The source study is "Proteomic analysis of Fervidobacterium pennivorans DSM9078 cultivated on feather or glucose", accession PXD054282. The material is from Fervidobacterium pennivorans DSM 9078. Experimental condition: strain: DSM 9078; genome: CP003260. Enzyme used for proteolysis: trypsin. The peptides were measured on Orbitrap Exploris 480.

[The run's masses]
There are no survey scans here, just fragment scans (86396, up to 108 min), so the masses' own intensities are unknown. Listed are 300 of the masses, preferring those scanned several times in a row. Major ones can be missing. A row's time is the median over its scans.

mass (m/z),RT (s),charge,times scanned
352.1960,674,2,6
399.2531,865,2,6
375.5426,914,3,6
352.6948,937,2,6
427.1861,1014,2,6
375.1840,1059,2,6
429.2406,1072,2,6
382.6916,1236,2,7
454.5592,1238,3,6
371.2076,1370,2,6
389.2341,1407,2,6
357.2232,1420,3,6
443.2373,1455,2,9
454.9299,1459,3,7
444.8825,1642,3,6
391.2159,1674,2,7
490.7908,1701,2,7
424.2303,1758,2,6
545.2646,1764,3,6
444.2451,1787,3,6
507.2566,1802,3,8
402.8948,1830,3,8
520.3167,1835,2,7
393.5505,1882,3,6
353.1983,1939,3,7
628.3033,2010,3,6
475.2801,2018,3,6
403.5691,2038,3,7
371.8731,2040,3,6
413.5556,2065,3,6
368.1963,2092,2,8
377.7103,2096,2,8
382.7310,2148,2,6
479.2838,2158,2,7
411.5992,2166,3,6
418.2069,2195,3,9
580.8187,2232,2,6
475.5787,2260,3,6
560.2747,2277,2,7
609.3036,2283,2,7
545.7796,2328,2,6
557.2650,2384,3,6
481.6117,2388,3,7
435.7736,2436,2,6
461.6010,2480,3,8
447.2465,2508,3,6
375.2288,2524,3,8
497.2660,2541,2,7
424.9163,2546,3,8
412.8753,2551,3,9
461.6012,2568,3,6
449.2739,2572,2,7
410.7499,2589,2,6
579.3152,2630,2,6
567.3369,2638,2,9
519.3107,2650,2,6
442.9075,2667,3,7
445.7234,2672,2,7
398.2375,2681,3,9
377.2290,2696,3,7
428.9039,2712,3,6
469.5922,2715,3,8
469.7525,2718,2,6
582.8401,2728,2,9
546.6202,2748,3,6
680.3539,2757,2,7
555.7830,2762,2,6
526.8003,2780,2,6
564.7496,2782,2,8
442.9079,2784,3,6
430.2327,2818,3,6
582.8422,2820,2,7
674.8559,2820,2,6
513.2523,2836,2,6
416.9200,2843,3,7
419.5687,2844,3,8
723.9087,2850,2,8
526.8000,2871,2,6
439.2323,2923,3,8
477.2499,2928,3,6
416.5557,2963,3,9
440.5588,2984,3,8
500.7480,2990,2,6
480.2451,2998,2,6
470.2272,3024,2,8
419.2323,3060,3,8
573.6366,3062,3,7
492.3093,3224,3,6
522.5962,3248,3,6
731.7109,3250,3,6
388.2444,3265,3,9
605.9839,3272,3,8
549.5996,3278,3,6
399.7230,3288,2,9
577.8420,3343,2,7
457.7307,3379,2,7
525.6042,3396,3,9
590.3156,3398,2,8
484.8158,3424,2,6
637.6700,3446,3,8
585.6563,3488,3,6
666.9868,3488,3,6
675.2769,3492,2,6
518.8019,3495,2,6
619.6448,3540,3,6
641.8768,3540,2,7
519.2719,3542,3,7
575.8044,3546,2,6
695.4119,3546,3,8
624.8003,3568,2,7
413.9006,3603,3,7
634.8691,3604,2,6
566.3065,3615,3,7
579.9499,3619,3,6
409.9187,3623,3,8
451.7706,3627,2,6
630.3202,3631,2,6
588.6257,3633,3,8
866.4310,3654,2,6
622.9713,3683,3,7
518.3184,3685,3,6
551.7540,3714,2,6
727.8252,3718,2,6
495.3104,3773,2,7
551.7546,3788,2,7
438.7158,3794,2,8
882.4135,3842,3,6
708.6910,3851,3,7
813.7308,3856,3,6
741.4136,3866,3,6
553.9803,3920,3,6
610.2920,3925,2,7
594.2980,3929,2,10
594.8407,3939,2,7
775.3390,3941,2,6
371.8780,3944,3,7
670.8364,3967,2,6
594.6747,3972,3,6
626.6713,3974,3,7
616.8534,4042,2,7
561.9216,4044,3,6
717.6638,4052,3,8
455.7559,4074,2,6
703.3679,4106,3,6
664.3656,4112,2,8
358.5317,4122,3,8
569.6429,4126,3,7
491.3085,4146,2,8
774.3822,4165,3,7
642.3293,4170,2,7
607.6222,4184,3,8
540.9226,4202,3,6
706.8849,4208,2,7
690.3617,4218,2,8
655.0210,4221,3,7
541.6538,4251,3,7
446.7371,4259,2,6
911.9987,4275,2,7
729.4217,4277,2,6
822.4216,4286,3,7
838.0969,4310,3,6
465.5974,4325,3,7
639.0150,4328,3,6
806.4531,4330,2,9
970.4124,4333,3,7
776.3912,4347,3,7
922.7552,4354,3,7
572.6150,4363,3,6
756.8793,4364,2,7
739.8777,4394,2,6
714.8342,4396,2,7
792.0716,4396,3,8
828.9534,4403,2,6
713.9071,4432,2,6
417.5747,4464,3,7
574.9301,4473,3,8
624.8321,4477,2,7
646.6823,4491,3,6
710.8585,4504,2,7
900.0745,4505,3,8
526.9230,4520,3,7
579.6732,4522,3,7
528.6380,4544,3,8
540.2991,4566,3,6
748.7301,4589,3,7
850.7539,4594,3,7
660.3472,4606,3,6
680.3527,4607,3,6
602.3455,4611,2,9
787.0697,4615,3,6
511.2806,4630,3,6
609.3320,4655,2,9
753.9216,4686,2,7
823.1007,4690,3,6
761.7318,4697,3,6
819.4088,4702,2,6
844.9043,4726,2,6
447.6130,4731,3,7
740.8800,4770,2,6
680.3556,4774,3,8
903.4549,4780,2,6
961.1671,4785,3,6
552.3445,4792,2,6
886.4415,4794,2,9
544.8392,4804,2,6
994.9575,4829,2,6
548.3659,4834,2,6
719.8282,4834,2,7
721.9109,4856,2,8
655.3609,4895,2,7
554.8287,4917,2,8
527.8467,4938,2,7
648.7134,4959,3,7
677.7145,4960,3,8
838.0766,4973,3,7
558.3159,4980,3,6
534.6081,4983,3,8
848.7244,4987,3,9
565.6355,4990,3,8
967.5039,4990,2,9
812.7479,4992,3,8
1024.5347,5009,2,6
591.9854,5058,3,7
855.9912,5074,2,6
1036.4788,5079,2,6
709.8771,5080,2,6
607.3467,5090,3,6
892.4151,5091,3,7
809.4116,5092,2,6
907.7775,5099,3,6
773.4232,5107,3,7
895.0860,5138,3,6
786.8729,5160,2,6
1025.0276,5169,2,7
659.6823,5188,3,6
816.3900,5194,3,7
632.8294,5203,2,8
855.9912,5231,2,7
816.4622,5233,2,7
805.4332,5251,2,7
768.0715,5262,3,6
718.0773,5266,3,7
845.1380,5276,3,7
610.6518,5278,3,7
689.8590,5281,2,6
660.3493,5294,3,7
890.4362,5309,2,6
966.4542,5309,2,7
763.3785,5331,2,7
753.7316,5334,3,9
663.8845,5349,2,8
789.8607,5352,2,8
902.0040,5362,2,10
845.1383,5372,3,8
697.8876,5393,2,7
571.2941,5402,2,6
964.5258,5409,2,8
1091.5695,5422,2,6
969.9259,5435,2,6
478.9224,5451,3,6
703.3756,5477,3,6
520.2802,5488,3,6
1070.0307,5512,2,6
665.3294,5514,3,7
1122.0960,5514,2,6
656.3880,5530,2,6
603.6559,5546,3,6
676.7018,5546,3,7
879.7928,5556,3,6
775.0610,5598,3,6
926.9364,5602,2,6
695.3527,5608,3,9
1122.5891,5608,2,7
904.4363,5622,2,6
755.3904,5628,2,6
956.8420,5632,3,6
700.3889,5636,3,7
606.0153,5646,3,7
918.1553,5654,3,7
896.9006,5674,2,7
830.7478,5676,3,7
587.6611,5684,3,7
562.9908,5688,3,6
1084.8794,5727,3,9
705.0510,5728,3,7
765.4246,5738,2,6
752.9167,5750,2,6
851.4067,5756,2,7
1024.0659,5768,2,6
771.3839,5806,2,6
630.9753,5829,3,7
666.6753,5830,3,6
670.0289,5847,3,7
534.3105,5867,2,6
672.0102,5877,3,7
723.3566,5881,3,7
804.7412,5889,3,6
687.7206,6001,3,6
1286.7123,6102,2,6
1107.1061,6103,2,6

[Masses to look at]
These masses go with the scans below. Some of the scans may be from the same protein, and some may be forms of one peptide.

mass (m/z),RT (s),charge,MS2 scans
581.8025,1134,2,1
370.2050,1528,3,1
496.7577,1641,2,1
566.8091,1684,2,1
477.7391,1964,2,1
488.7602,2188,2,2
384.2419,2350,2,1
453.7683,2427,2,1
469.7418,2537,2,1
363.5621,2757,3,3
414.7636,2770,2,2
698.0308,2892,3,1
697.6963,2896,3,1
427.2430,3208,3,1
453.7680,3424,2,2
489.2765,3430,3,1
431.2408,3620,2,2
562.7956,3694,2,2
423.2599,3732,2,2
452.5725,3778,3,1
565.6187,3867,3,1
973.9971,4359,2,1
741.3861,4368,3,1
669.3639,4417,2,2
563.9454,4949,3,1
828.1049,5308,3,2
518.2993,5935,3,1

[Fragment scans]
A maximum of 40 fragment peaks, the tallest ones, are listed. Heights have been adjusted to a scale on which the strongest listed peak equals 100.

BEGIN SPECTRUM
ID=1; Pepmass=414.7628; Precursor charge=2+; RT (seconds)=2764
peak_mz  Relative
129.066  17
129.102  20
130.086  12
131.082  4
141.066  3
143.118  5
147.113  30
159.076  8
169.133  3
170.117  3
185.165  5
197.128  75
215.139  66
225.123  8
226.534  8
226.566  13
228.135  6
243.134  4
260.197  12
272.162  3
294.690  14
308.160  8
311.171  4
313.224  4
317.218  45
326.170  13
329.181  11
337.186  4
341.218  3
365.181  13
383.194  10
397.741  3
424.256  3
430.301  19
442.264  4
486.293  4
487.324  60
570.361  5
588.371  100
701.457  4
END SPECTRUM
Putative peptide: LIDNILK
Assignment confidence: tentative
Protein: Probable tRNA sulfurtransferase (thiI, H9UAT2), if the peptide is right
Interpreted peaks: 147.113 y1, 260.197 y2, 487.324 y4, 129.102 y1-H2O, 130.086 y1-NH3

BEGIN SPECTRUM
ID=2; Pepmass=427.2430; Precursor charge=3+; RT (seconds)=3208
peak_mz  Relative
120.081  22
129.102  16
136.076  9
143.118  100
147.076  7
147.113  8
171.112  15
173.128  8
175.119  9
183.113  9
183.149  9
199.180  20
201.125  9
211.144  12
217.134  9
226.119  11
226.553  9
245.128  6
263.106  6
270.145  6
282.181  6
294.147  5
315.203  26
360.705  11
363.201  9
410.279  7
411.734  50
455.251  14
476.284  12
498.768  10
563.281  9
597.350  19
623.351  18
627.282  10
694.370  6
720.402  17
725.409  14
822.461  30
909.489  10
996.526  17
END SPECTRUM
Putative peptide: GIISSPQFFRK
Assignment confidence: confident
Protein: DNA mismatch repair protein MutL (mutL, H9UEL6)
Interpreted peaks: 147.113 y1, 597.350 y4, 725.409 y5, 822.461 y6, 411.734 y6^2, 909.489 y7, 455.251 y7^2, 996.526 y8, 498.768 y8^2, 171.112 b2, 129.102 y1-H2O, 217.134 y3-NH3^2, 143.118 a2, 173.128 int IS-CO, 183.113 int IS-H2O, 201.125 int IS, 226.119 int PQ, 120.081 immonium F

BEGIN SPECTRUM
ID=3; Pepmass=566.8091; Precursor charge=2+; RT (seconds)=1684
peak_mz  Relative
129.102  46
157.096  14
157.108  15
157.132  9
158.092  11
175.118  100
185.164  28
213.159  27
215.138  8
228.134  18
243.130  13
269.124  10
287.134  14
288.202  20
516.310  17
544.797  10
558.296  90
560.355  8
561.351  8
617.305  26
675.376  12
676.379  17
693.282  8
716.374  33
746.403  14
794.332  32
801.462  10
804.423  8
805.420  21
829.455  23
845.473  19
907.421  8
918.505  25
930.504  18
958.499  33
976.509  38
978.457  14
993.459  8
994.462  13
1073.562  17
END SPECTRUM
Putative peptide: RMVTEVIER
Assignment confidence: confident
Protein: DNA mismatch repair protein MutL (mutL, H9UEL6)
Interpreted peaks: 175.118 y1, 516.310 y4, 746.403 y6, 845.473 y7, 976.509 y8, 617.305 b5, 716.374 b6, 829.455 b7, 958.499 b8, 157.108 y1-H2O, 158.092 y1-NH3, 287.134 y2-NH3, 801.462 a7, 930.504 a8, 558.296 precursor-NH3^2, 185.164 int VI-CO, 213.159 int VI

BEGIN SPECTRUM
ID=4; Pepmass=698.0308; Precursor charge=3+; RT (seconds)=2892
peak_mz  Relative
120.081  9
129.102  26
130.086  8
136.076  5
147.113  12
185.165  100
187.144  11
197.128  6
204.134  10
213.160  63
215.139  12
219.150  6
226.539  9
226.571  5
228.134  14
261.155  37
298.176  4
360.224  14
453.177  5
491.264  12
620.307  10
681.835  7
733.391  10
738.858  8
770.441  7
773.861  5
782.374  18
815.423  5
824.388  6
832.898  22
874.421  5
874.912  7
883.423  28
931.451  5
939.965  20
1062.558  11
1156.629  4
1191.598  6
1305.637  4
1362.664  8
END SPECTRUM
Putative peptide: LVITTSNGNESNKLEMVGGK as its M+1 isotope
Assignment confidence: confident
Protein: DNA mismatch repair protein MutL (mutL, H9UEL6)
Interpreted peaks: 147.113 y1, 204.134 y2, 261.155 y3, 360.224 y4, 491.264 y5, 620.307 y6, 733.391 y7, 1062.558 y10, 1191.598 y11, 1305.637 y12, 1362.664 y13, 681.835 y13^2, 738.858 y14^2, 782.374 y15^2, 832.898 y16^2, 883.423 y17^2, 939.965 y18^2, 213.160 b2, 129.102 y1-H2O, 130.086 y1-NH3, 773.861 y15-NH3^2, 824.388 y16-NH3^2, 874.421 y17-H2O^2, 874.912 y17-NH3^2, 931.451 y18-NH3^2, 185.165 a2, 187.144 int IT-CO, 197.128 int IT-H2O, 215.139 int IT

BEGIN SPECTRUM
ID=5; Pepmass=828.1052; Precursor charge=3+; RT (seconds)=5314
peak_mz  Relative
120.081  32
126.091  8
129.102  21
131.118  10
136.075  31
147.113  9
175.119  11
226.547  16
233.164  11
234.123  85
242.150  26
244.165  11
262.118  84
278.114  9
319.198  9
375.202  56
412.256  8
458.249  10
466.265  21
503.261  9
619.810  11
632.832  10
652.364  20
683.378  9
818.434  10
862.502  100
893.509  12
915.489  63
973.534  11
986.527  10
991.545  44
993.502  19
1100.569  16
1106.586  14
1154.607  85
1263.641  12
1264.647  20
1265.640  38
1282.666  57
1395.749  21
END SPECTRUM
Putative peptide: FLFKVDNEIIYNAPSSNLLER
Assignment confidence: fairly confident
Protein: DNA mismatch repair protein MutL (mutL, H9UEL6)
Interpreted peaks: 175.119 y1, 818.434 y7, 915.489 y8, 458.249 y8^2, 986.527 y9, 1100.569 y10, 1263.641 y11, 993.502 b8, 1106.586 b9, 1154.607 b20^2, 233.164 a2, 120.081 immonium F, 136.075 immonium Y
Looks chimeric with: NFIQYEPISVFTAK/2 at m/z 828.93, with 147.113 y1, 262.118 b2, 319.198 y3, 375.202 b3, 466.265 y4, 503.261 b4, 652.364 y6, 862.502 y8, 991.545 y9, 1282.666 y11, 1395.749 y12

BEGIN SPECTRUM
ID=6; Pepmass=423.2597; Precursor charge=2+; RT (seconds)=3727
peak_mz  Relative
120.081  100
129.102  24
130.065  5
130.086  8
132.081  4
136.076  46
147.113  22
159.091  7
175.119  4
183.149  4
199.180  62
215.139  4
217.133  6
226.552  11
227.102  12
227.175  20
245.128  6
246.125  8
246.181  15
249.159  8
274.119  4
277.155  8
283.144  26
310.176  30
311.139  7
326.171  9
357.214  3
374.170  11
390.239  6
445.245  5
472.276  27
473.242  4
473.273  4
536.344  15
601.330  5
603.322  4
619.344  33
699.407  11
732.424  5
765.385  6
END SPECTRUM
Putative peptide: LIFPEVK
Assignment confidence: confident
Protein: DNA mismatch repair protein MutL (mutL, H9UEL6)
Interpreted peaks: 147.113 y1, 246.181 y2, 472.276 y4, 619.344 y5, 310.176 y5^2, 732.424 y6, 227.175 b2, 699.407 b6, 129.102 y1-H2O, 130.086 y1-NH3, 357.214 y3-H2O, 601.330 y5-H2O, 199.180 a2, 217.133 int FP-CO, 227.102 int PE, 245.128 int FP, 326.171 int PEV, 374.170 int FPE, 473.242 int FPEV, 120.081 immonium F

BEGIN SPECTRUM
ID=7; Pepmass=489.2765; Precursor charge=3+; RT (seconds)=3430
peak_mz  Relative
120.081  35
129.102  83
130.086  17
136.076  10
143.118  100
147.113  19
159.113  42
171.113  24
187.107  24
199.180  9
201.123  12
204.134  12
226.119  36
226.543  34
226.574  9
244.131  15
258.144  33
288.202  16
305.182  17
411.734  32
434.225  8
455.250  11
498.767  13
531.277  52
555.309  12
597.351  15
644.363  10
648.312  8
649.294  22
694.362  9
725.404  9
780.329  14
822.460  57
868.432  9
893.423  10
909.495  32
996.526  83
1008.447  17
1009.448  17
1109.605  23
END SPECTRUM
Against scan 2, the neutral mass is about 186.10 Da heavier. Recurring here: that scan's y4, y5, y6, y6^2, y7, y7^2, y8 and y8^2.
Putative peptide: VSGIISSPQFFRK
Assignment confidence: confident
Protein: DNA mismatch repair protein MutL (mutL, H9UEL6)
Interpreted peaks: 147.113 y1, 597.351 y4, 725.404 y5, 822.460 y6, 411.734 y6^2, 909.495 y7, 455.250 y7^2, 996.526 y8, 498.767 y8^2, 1109.605 y9, 555.309 y9^2, 187.107 b2, 244.131 b3, 644.363 b7, 129.102 y1-H2O, 130.086 y1-NH3, 226.119 b3-H2O, 159.113 a2, 143.118 int GI-CO, 171.113 int GI, 201.123 int IS, 258.144 int SGI, 120.081 immonium F

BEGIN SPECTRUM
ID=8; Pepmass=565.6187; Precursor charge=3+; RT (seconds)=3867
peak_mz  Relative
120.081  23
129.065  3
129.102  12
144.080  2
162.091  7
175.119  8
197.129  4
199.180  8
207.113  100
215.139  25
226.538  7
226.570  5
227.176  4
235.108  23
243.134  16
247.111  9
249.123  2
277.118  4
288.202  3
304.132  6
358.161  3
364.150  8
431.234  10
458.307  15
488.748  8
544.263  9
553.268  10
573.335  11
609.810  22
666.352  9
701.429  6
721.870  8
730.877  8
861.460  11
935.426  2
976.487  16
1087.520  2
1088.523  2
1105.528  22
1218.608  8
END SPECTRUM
Putative peptide: SFEIIEDC(+57.02)KDGIIR
Assignment confidence: confident
Protein: DNA mismatch repair protein MutL (mutL, H9UEL6)
Interpreted peaks: 175.119 y1, 288.202 y2, 458.307 y4, 573.335 y5, 701.429 y6, 861.460 y7, 431.234 y7^2, 976.487 y8, 488.748 y8^2, 1105.528 y9, 553.268 y9^2, 1218.608 y10, 609.810 y10^2, 666.352 y11^2, 730.877 y12^2, 235.108 b2, 364.150 b3, 1087.520 y9-H2O, 544.263 y9-H2O^2, 721.870 y12-H2O^2, 207.113 a2, 199.180 int II-CO, 215.139 int EI-CO, 227.176 int II, 243.134 int EI, 249.123 int FE-CO, 277.118 int FE, 358.161 int IED, 120.081 immonium F, 1088.523 y9-H2O M+1

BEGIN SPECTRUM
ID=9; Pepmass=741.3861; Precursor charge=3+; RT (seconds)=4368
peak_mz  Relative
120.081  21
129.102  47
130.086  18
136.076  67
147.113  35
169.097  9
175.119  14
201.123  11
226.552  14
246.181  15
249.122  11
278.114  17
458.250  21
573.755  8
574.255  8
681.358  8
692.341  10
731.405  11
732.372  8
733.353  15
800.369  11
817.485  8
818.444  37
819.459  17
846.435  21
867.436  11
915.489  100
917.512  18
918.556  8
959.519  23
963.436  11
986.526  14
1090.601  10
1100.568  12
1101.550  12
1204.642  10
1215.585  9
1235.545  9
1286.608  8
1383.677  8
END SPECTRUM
Relative to scan 5, the neutral mass is about 260.16 Da lighter. Shared peaks include that scan's y1, y7, y8, y8^2, y9 and y10. Shifted by that mass: that scan's b8 to 733.353 (b6 here), b9 to 846.435 (b7 here).
Putative peptide: FKVDNEIIYNAPSSNLLER
Assignment confidence: confident
Protein: DNA mismatch repair protein MutL (mutL, H9UEL6)
Interpreted peaks: 175.119 y1, 731.405 y6, 818.444 y7, 915.489 y8, 458.250 y8^2, 986.526 y9, 1100.568 y10, 733.353 b6, 846.435 b7, 959.519 b8, 169.097 int AP, 278.114 int YN, 120.081 immonium F, 136.076 immonium Y

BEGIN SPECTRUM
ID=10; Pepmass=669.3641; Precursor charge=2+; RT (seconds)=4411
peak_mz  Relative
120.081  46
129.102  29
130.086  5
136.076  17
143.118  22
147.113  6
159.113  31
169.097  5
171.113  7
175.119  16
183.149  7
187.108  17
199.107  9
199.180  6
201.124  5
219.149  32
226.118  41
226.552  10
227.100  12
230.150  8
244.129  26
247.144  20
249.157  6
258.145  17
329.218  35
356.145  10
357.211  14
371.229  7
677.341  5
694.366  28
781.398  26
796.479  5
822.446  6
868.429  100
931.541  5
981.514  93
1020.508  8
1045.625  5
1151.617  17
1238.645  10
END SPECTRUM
Compared with scan 7, this peptide measures about 128.09 Da lighter. The peaks in common include that scan's b2 and b3. Moved by the same mass: that scan's y6 to 694.366 (y5 here), y7 to 781.398 (y6 here), y8 to 868.429 (y7 here), y9 to 981.514 (y8 here).
Putative peptide: VSGIISSPQFFR
Assignment confidence: confident
Protein: DNA mismatch repair protein MutL (mutL, H9UEL6)
Interpreted peaks: 175.119 y1, 694.366 y5, 781.398 y6, 868.429 y7, 981.514 y8, 1151.617 y10, 1238.645 y11, 187.108 b2, 244.129 b3, 357.211 b4, 677.341 y5-NH3, 169.097 b2-H2O, 226.118 b3-H2O, 159.113 a2, 329.218 a4, 143.118 int GI-CO, 171.113 int GI, 201.124 int IS, 258.145 int SGI, 371.229 int SGII, 120.081 immonium F

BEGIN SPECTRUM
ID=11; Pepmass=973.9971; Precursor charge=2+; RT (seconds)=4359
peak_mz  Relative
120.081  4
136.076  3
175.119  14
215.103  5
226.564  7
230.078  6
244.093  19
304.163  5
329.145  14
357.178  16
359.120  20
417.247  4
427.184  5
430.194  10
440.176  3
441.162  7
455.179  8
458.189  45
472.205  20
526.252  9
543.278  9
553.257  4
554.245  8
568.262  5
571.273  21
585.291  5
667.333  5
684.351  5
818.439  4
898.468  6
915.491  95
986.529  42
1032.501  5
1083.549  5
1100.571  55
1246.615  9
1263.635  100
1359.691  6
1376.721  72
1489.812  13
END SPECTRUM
Against scan 9, the neutral mass is about 275.16 Da lighter. The peaks in common include scan 9's y1, y7, y8, y9 and y10. Moved by the same mass: that scan's b6 to 458.189 (b4 here), b7 to 571.273 (b5 here), b8 to 684.351 (b6 here).
Putative peptide: VDNEIIYNAPSSNLLER
Assignment confidence: confident
Protein: DNA mismatch repair protein MutL (mutL, H9UEL6)
Interpreted peaks: 175.119 y1, 304.163 y2, 417.247 y3, 818.439 y7, 915.491 y8, 986.529 y9, 1100.571 y10, 1263.635 y11, 1376.721 y12, 1489.812 y13, 215.103 b2, 329.145 b3, 458.189 b4, 571.273 b5, 684.351 b6, 1032.501 b9, 898.468 y8-NH3, 1083.549 y10-NH3, 1246.615 y11-NH3, 1359.691 y12-NH3, 440.176 b4-H2O, 441.162 b4-NH3, 553.257 b5-H2O, 554.245 b5-NH3, 667.333 b6-NH3, 430.194 a4, 543.278 a5, 230.078 int DN, 244.093 int NE, 357.178 int NEI, 359.120 int DNE, 472.205 int DNEI, 136.076 immonium Y

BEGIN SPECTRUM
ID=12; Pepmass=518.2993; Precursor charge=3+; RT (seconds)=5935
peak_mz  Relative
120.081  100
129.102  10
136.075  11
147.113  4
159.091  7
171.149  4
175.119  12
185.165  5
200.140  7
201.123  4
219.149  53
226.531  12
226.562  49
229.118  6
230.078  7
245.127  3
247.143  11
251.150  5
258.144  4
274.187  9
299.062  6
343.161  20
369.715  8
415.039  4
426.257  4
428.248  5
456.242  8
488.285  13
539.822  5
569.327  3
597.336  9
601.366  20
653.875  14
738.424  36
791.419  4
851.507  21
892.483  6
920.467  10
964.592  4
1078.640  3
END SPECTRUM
Putative peptide: FVLDNLLHIALER
Assignment confidence: tentative
Other candidates: FVLDNLLHLALER (tentative)
I/L variants: identical fragment masses.
Protein: DNA mismatch repair protein MutL (mutL, H9UEL6)
Interpreted peaks for the first candidate: 175.119 y1, 488.285 y4, 601.366 y5, 738.424 y6, 369.715 y6^2, 851.507 y7, 426.257 y7^2, 964.592 y8, 1078.640 y9, 539.822 y9^2, 597.336 y10^2, 653.875 y11^2, 247.143 b2, 219.149 a2, 201.123 int LD-CO, 229.118 int LD, 230.078 int DN, 251.150 int LH, 343.161 int LDN, 456.242 int LDNL, 120.081 immonium F

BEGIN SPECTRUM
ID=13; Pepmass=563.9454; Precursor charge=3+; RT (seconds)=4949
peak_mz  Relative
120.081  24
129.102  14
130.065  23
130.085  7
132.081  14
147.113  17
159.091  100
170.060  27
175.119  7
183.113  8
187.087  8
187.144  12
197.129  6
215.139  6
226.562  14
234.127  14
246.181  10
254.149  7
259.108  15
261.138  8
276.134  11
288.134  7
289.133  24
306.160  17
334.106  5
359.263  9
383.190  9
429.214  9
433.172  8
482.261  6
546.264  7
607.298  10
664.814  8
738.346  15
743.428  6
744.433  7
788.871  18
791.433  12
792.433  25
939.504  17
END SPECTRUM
Putative peptide: ITFDQLDSYFERR
Assignment confidence: confident
Protein: DNA mismatch repair protein MutL (mutL, H9UEL6)
Interpreted peaks: 175.119 y1, 429.214 y6^2, 607.298 y9^2, 664.814 y10^2, 738.346 y11^2, 788.871 y12^2, 215.139 b2, 197.129 b2-H2O, 187.144 a2, 120.081 immonium F

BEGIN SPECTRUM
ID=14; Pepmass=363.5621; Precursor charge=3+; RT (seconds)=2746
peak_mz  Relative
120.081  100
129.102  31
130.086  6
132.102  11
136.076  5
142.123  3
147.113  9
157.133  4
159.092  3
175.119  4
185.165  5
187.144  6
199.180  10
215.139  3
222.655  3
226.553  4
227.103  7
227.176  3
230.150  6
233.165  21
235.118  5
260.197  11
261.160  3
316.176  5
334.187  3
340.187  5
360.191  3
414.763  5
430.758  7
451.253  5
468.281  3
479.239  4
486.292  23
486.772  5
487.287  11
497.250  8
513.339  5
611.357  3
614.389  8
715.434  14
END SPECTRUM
Putative peptide: FLLTKPEIK
Assignment confidence: confident
Protein: DNA mismatch repair protein MutL (mutL, H9UEL6)
Interpreted peaks: 147.113 y1, 260.197 y2, 486.292 y4, 614.389 y5, 715.434 y6, 414.763 y7^2, 261.160 b2, 129.102 y1-H2O, 130.086 y1-NH3, 468.281 y4-H2O, 233.165 a2, 187.144 int LT-CO, 199.180 int LL-CO, 215.139 int LT, 227.103 int PE, 227.176 int LL, 230.150 int TK, 340.187 int PEI, 120.081 immonium F

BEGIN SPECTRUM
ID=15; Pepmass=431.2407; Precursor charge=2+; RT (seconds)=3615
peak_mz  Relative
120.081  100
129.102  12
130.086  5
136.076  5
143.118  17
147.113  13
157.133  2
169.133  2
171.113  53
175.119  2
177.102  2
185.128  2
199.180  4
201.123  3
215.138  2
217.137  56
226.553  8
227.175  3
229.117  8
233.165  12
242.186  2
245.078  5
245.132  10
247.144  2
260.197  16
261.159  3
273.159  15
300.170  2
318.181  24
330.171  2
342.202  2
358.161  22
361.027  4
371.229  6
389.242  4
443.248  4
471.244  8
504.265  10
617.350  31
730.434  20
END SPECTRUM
Putative peptide: MLLDEIK
Assignment confidence: confident
Protein: DNA mismatch repair protein MutL (mutL, H9UEL6)
Interpreted peaks: 147.113 y1, 260.197 y2, 389.242 y3, 504.265 y4, 617.350 y5, 730.434 y6, 245.132 b2, 129.102 y1-H2O, 130.086 y1-NH3, 242.186 y2-H2O, 371.229 y3-H2O, 300.170 y5-H2O^2, 217.137 a2, 342.202 int LLD, 358.161 int LDE, 471.244 int LLDE

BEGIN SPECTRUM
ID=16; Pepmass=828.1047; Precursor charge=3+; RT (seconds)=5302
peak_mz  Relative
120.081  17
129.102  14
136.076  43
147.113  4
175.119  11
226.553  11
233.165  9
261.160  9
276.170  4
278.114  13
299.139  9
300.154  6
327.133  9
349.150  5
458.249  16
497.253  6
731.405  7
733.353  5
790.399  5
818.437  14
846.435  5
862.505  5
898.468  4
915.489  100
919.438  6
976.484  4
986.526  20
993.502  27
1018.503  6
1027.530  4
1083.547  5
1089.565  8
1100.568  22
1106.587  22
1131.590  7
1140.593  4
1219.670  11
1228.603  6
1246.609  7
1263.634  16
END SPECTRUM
The same precursor as scan 5 and at about the same time. Shared peaks include that scan's b9, y1, y7, y8, y8^2, y9, y10 and y11.
Putative peptide: FLFKVDNEIIYNAPSSNLLER
Assignment confidence: confident
Protein: DNA mismatch repair protein MutL (mutL, H9UEL6)
Interpreted peaks: 175.119 y1, 731.405 y6, 818.437 y7, 915.489 y8, 458.249 y8^2, 986.526 y9, 1100.568 y10, 1263.634 y11, 261.160 b2, 993.502 b8, 497.253 b8^2, 1106.587 b9, 1219.670 b10, 898.468 y8-NH3, 1083.547 y10-NH3, 1246.609 y11-NH3, 976.484 b8-NH3, 1089.565 b9-NH3, 233.165 a2, 276.170 int FK, 278.114 int YN, 349.150 int YNA, 120.081 immonium F, 136.076 immonium Y

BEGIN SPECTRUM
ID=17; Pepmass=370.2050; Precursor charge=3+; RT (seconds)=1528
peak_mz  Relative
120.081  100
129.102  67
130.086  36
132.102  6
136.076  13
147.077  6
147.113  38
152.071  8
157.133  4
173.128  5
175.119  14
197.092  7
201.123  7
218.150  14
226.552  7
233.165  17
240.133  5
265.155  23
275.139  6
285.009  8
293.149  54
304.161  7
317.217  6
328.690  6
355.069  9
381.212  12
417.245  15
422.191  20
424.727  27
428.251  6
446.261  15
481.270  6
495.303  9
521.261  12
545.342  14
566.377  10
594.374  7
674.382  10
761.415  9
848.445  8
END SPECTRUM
Putative peptide: FLSSEKIER
Assignment confidence: confident
Protein: DNA mismatch repair protein MutL (mutL, H9UEL6)
Interpreted peaks: 175.119 y1, 304.161 y2, 417.245 y3, 545.342 y4, 674.382 y5, 761.415 y6, 381.212 y6^2, 848.445 y7, 424.727 y7^2, 481.270 y8^2, 328.690 y5-H2O^2, 233.165 a2, 120.081 immonium F

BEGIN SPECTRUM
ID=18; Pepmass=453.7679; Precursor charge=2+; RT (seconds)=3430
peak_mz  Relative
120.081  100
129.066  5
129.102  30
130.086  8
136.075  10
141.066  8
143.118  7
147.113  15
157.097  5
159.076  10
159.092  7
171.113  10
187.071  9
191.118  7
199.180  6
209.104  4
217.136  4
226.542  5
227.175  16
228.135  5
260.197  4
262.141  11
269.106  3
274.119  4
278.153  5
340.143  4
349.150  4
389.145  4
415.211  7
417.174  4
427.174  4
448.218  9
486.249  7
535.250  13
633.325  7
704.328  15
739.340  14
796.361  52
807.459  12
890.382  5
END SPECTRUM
Putative peptide: VGEFTIIK
Assignment confidence: confident
Protein: DNA mismatch repair protein MutL (mutL, H9UEL6)
Interpreted peaks: 147.113 y1, 260.197 y2, 807.459 y7, 157.097 b2, 130.086 y1-NH3, 129.102 a2, 120.081 immonium F

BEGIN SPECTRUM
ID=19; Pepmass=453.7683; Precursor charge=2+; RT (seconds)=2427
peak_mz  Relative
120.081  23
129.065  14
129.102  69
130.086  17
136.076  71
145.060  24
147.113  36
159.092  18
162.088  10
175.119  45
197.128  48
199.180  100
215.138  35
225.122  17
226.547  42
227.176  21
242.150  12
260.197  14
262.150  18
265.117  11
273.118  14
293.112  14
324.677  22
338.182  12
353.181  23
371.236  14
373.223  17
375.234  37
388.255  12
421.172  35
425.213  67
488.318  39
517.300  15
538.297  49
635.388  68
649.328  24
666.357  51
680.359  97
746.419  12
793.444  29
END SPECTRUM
Putative peptide: IIYEQLK
Assignment confidence: confident
Protein: DNA mismatch repair protein MutL (mutL, H9UEL6)
Interpreted peaks: 147.113 y1, 260.197 y2, 388.255 y3, 517.300 y4, 680.359 y5, 793.444 y6, 227.176 b2, 129.102 y1-H2O, 130.086 y1-NH3, 199.180 a2, 421.172 int YEQ, 136.076 immonium Y
Looks chimeric with: SGQFIISR/2 at m/z 454.25, with 145.060 b2, 175.119 y1, 262.150 y2, 273.118 b3, 375.234 y3, 488.318 y4, 635.388 y5

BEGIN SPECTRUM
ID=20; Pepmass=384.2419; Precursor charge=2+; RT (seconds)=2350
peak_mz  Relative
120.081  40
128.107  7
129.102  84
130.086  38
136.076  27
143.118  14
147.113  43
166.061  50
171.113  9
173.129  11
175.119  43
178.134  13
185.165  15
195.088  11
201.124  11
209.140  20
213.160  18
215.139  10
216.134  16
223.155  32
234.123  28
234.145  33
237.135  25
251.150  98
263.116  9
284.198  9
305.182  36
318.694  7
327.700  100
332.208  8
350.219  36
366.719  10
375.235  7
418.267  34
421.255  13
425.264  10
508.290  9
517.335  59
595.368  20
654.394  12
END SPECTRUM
Putative peptide: LHVLASK
Assignment confidence: confident
Protein: DNA mismatch repair protein MutL (mutL, H9UEL6)
Interpreted peaks: 147.113 y1, 234.145 y2, 305.182 y3, 418.267 y4, 517.335 y5, 654.394 y6, 327.700 y6^2, 251.150 b2, 350.219 b3, 129.102 y1-H2O, 130.086 y1-NH3, 216.134 y2-H2O, 201.124 y4-NH3^2, 318.694 y6-H2O^2, 332.208 b3-H2O, 223.155 a2, 375.235 precursor-H2O^2, 185.165 int VL-CO, 209.140 int HV-CO, 213.160 int VL, 237.135 int HV, 284.198 int VLA, 421.255 int HVLA

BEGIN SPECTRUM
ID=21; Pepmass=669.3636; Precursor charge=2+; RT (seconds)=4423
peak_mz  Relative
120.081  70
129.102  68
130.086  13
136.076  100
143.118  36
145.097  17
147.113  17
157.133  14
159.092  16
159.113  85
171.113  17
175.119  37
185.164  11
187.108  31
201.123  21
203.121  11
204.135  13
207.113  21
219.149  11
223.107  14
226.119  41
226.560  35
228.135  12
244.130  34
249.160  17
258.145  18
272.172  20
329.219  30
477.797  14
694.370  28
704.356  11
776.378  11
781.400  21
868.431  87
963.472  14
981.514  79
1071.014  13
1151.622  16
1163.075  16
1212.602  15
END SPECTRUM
The same precursor as scan 10 and at about the same time. Shared peaks include that scan's b2, b3, y1, y5, y6, y7, y8 and y10.
Putative peptide: VSGIISSPQFFR
Assignment confidence: confident
Protein: DNA mismatch repair protein MutL (mutL, H9UEL6)
Interpreted peaks: 175.119 y1, 694.370 y5, 781.400 y6, 868.431 y7, 981.514 y8, 1151.622 y10, 187.108 b2, 244.130 b3, 226.119 b3-H2O, 159.113 a2, 143.118 int GI-CO, 171.113 int GI, 201.123 int IS, 258.145 int SGI, 120.081 immonium F

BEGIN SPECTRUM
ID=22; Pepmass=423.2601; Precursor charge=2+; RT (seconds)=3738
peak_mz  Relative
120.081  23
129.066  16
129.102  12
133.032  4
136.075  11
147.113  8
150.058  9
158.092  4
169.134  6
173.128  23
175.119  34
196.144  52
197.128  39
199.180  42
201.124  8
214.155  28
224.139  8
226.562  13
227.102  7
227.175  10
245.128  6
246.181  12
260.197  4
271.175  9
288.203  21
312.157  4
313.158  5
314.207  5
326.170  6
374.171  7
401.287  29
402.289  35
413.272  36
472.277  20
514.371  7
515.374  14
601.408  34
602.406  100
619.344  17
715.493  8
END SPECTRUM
The same precursor as scan 6 and at about the same time. Shared peaks include that scan's b2, y1, y2, y4 and y5.
Putative peptide: LIFPEVK
Assignment confidence: fairly confident
Protein: DNA mismatch repair protein MutL (mutL, H9UEL6)
Interpreted peaks: 147.113 y1, 246.181 y2, 472.277 y4, 619.344 y5, 227.175 b2, 129.102 y1-H2O, 199.180 a2, 120.081 immonium F

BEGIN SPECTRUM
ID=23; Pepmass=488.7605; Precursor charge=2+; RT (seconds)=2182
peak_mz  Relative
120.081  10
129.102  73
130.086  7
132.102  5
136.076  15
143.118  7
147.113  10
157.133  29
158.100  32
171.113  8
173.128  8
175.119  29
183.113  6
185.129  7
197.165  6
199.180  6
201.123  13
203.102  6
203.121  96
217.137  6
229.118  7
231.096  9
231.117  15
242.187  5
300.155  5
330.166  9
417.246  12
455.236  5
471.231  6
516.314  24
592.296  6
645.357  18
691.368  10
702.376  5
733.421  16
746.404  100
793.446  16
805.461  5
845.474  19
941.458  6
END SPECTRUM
Compared with scan 3, this peptide measures about 156.10 Da lighter. Shared peaks include that scan's y1, y4, y6 and y7.
Putative peptide: MVTEVIER
Assignment confidence: confident
Protein: DNA mismatch repair protein MutL (mutL, H9UEL6)
Interpreted peaks: 175.119 y1, 417.246 y3, 516.314 y4, 645.357 y5, 746.404 y6, 845.474 y7, 231.117 b2, 203.121 a2, 173.128 int VT-CO, 183.113 int VT-H2O, 201.123 int VT, 203.102 int TE-CO, 229.118 int EV, 231.096 int TE, 330.166 int VTE
Looks chimeric with: EGLIISYVHHNGK/3 at m/z 489.60, with 147.113 y1, 300.155 b3, 455.236 y4, 592.296 y5, 691.368 y6, 941.458 y8

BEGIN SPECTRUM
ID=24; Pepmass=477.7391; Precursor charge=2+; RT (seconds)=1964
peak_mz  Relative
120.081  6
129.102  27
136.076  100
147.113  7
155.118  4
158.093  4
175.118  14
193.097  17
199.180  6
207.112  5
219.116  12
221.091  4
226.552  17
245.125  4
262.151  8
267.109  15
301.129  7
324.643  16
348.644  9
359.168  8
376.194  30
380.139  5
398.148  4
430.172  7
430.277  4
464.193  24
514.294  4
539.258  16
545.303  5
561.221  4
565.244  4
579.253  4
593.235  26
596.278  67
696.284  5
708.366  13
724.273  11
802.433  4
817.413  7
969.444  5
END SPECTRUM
Putative peptide: M(+15.99)VYDAIAR
Assignment confidence: confident
Protein: DNA mismatch repair protein MutL (mutL, H9UEL6)
Interpreted peaks: 175.118 y1, 430.277 y4, 545.303 y5, 708.366 y6, 158.093 y1-NH3, 219.116 a2, 136.076 immonium Y
Looks chimeric with: YYHEMIGYNSR/3 at m/z 478.22, with 262.151 y2, 376.194 y3, 464.193 b3, 539.258 y4, 593.235 b4, 596.278 y5, 724.273 b5, 969.444 y8

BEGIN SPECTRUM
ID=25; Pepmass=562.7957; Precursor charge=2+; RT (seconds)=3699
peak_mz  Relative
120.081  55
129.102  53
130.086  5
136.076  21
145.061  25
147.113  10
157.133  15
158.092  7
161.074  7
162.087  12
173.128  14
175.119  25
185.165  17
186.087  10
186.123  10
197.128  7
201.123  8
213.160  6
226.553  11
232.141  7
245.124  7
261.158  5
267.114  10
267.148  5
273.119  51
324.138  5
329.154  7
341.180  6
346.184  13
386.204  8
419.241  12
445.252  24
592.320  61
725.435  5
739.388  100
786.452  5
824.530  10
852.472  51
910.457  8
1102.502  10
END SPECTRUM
Putative peptide: SGQLFFVNGR
Assignment confidence: confident
Protein: DNA mismatch repair protein MutL (mutL, H9UEL6)
Interpreted peaks: 175.119 y1, 232.141 y2, 346.184 y3, 445.252 y4, 592.320 y5, 739.388 y6, 852.472 y7, 145.061 b2, 273.119 b3, 386.204 b4, 158.092 y1-NH3, 329.154 y3-NH3, 245.124 a3, 186.087 int GQ, 261.158 int LF, 120.081 immonium F

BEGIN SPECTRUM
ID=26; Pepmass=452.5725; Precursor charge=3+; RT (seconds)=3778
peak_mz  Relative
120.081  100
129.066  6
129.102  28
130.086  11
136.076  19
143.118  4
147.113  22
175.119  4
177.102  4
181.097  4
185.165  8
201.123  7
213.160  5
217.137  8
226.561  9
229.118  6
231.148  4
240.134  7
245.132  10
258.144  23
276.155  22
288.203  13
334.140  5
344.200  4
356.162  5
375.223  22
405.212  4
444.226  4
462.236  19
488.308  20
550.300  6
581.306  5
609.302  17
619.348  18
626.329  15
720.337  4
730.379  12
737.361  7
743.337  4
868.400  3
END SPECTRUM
Putative peptide: KFEGFQMLVEK
Assignment confidence: confident
Protein: DNA mismatch repair protein MutL (mutL, H9UEL6)
Interpreted peaks: 147.113 y1, 276.155 y2, 375.223 y3, 488.308 y4, 619.348 y5, 405.212 b3, 462.236 b4, 609.302 b5, 737.361 b6, 868.400 b7, 129.102 y1-H2O, 130.086 y1-NH3, 258.144 y2-H2O, 730.379 y6-NH3, 444.226 b4-H2O, 720.337 b6-NH3, 581.306 a5, 185.165 int LV-CO, 201.123 int VE-CO, 213.160 int LV, 217.137 int ML-CO, 229.118 int VE, 245.132 int ML, 334.140 int FEG, 344.200 int MLV, 120.081 immonium F

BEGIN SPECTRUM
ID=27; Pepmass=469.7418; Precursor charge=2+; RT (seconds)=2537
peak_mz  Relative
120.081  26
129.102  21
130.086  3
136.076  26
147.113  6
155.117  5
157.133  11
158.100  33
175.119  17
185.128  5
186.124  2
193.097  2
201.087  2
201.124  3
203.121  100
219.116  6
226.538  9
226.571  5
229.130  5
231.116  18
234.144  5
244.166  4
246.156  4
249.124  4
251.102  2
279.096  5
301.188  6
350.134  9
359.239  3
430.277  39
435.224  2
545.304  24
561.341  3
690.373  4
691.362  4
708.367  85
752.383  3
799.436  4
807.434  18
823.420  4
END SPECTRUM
Relative to scan 24, this peptide measures about 15.99 Da lighter. The peaks in common include that scan's y1, y4, y5 and y6.
Putative peptide: MVYDAIAR
Assignment confidence: confident
Protein: DNA mismatch repair protein MutL (mutL, H9UEL6)
Interpreted peaks: 175.119 y1, 246.156 y2, 359.239 y3, 430.277 y4, 545.304 y5, 708.367 y6, 807.434 y7, 231.116 b2, 229.130 y2-NH3, 203.121 a2, 157.133 int AI-CO, 185.128 int AI, 251.102 int YD-CO, 279.096 int YD, 350.134 int YDA, 136.076 immonium Y

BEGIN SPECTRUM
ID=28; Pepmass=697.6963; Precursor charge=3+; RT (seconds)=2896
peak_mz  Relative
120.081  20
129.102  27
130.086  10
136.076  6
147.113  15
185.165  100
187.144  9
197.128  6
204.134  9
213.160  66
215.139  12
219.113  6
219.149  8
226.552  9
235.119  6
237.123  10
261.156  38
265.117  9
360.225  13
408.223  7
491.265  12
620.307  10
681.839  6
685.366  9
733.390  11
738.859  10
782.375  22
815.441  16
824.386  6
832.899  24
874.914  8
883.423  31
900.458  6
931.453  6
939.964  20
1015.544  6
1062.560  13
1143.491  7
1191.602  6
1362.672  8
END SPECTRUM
Putative peptide: LVITTSNGNESNKLEMVGGK
Assignment confidence: confident
Protein: DNA mismatch repair protein MutL (mutL, H9UEL6)
Interpreted peaks: 147.113 y1, 204.134 y2, 261.156 y3, 360.225 y4, 491.265 y5, 620.307 y6, 733.390 y7, 1062.560 y10, 1191.602 y11, 1362.672 y13, 681.839 y13^2, 738.859 y14^2, 782.375 y15^2, 832.899 y16^2, 883.423 y17^2, 939.964 y18^2, 213.160 b2, 129.102 y1-H2O, 130.086 y1-NH3, 824.386 y16-NH3^2, 874.914 y17-NH3^2, 931.453 y18-NH3^2, 185.165 a2, 187.144 int IT-CO, 197.128 int IT-H2O, 215.139 int IT

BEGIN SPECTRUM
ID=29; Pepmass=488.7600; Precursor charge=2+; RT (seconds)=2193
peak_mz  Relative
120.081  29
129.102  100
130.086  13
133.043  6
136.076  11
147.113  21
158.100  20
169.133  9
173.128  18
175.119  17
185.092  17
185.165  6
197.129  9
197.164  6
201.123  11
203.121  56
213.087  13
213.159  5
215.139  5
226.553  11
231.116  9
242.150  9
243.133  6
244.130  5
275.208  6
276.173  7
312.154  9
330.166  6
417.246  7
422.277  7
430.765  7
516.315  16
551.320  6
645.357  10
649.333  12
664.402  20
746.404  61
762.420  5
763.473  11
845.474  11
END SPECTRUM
The same precursor as scan 23 and at about the same time. Recurring here: that scan's b2, y1, y3, y4, y5, y6 and y7.
Putative peptide: MVTEVIER
Assignment confidence: confident
Protein: DNA mismatch repair protein MutL (mutL, H9UEL6)
Interpreted peaks: 175.119 y1, 417.246 y3, 516.315 y4, 645.357 y5, 746.404 y6, 845.474 y7, 231.116 b2, 203.121 a2, 312.154 int VTE-H2O, 330.166 int VTE

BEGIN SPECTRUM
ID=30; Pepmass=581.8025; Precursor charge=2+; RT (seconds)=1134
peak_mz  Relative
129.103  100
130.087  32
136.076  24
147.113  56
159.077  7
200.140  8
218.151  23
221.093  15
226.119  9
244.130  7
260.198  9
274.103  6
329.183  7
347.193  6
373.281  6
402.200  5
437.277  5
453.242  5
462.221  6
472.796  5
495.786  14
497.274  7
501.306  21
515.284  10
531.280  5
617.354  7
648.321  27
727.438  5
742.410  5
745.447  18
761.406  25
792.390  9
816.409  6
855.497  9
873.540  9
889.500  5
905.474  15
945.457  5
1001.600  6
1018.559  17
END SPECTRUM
Putative peptide: TGDKLSVDEAK
Assignment confidence: confident
Protein: DNA mismatch repair protein MutL (mutL, H9UEL6)
Interpreted peaks: 147.113 y1, 218.151 y2, 347.193 y3, 462.221 y4, 648.321 y6, 761.406 y7, 889.500 y8, 531.280 y10^2, 159.077 b2, 274.103 b3, 402.200 b4, 515.284 b5, 816.409 b8, 945.457 b9, 129.103 y1-H2O, 130.087 y1-NH3, 200.140 y2-H2O, 329.183 y3-H2O, 497.274 b5-H2O, 244.130 int DK

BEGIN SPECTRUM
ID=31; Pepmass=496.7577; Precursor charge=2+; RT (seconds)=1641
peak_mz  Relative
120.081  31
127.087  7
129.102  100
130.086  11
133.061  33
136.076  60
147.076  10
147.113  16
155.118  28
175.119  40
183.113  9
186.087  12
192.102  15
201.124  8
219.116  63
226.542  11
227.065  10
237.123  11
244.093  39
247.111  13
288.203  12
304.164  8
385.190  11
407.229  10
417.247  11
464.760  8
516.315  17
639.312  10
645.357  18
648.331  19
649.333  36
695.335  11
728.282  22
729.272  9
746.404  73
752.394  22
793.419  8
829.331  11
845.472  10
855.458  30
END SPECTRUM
Against scan 23, the neutral mass is about 15.99 Da heavier. The peaks in common include scan 23's y1, y3, y4, y5, y6 and y7. Shifted by that mass: scan 23's b2 to 247.111.
Putative peptide: M(+15.99)VTEVIER
Assignment confidence: confident
Protein: DNA mismatch repair protein MutL (mutL, H9UEL6)
Interpreted peaks: 175.119 y1, 304.164 y2, 417.247 y3, 516.315 y4, 645.357 y5, 746.404 y6, 845.472 y7, 247.111 b2, 183.113 b2-CH4SO, 219.116 a2, 464.760 precursor-CH4SO^2

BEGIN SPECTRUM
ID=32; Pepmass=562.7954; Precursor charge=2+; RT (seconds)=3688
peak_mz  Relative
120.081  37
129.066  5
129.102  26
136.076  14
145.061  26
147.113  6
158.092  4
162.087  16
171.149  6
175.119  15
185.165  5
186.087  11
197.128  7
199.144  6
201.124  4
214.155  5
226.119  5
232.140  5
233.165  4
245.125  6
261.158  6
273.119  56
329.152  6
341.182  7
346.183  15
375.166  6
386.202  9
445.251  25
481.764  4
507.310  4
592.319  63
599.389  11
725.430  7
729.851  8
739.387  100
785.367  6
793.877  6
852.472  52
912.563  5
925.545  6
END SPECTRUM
The same precursor as scan 25 and at about the same time. Recurring here: that scan's b4, y1, y2, y3, y4, y5, y6 and y7.
Putative peptide: SGQLFFVNGR
Assignment confidence: confident
Protein: DNA mismatch repair protein MutL (mutL, H9UEL6)
Interpreted peaks: 175.119 y1, 232.140 y2, 346.183 y3, 445.251 y4, 592.319 y5, 739.387 y6, 852.472 y7, 145.061 b2, 273.119 b3, 386.202 b4, 158.092 y1-NH3, 329.152 y3-NH3, 245.125 a3, 186.087 int GQ, 233.165 int LF-CO, 261.158 int LF, 120.081 immonium F

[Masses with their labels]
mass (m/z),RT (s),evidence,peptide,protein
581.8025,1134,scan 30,TGDKLSVDEAK,mutL
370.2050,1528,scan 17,FLSSEKIER,mutL
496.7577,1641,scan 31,M(+15.99)VTEVIER,mutL
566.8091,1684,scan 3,RMVTEVIER,mutL
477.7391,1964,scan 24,M(+15.99)VYDAIAR,mutL
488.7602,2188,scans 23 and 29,MVTEVIER,mutL
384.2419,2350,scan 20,LHVLASK,mutL
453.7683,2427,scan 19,IIYEQLK,mutL
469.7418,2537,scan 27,MVYDAIAR,mutL
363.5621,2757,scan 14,FLLTKPEIK,mutL
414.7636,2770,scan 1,LIDNILK (uncertain),"thiI, if the peptide is right"
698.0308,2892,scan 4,LVITTSNGNESNKLEMVGGK as its M+1 isotope,mutL
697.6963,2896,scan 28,LVITTSNGNESNKLEMVGGK,mutL
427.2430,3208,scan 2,GIISSPQFFRK,mutL
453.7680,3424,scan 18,VGEFTIIK,mutL
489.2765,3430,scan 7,VSGIISSPQFFRK,mutL
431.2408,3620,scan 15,MLLDEIK,mutL
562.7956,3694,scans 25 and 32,SGQLFFVNGR,mutL
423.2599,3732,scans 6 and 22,LIFPEVK,mutL
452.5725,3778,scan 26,KFEGFQMLVEK,mutL
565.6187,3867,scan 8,SFEIIEDC(+57.02)KDGIIR,mutL
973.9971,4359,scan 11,VDNEIIYNAPSSNLLER,mutL
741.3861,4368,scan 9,FKVDNEIIYNAPSSNLLER,mutL
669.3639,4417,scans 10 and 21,VSGIISSPQFFR,mutL
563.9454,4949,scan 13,ITFDQLDSYFERR,mutL
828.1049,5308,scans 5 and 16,FLFKVDNEIIYNAPSSNLLER,mutL
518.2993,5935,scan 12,FVLDNLLHIALER (I or L uncertain),mutL

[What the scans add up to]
- Scans 2, 3, 4, 5, 6, 7, 8, 9, 10, 11, 12, 13, 14, 15, 16, 17, 18, 19, 20, 21, 22, 23, 24, 25, 26, 27, 28, 29, 30, 31 and 32: 23 peptides of DNA mismatch repair protein MutL (mutL, H9UEL6). These scans cover residues 112-131, 161-208, 211-244, 247-269, 312-319, 327-337, 433-440, 464-470, 556-562, 570-587 and 604-616 of its 616 residues.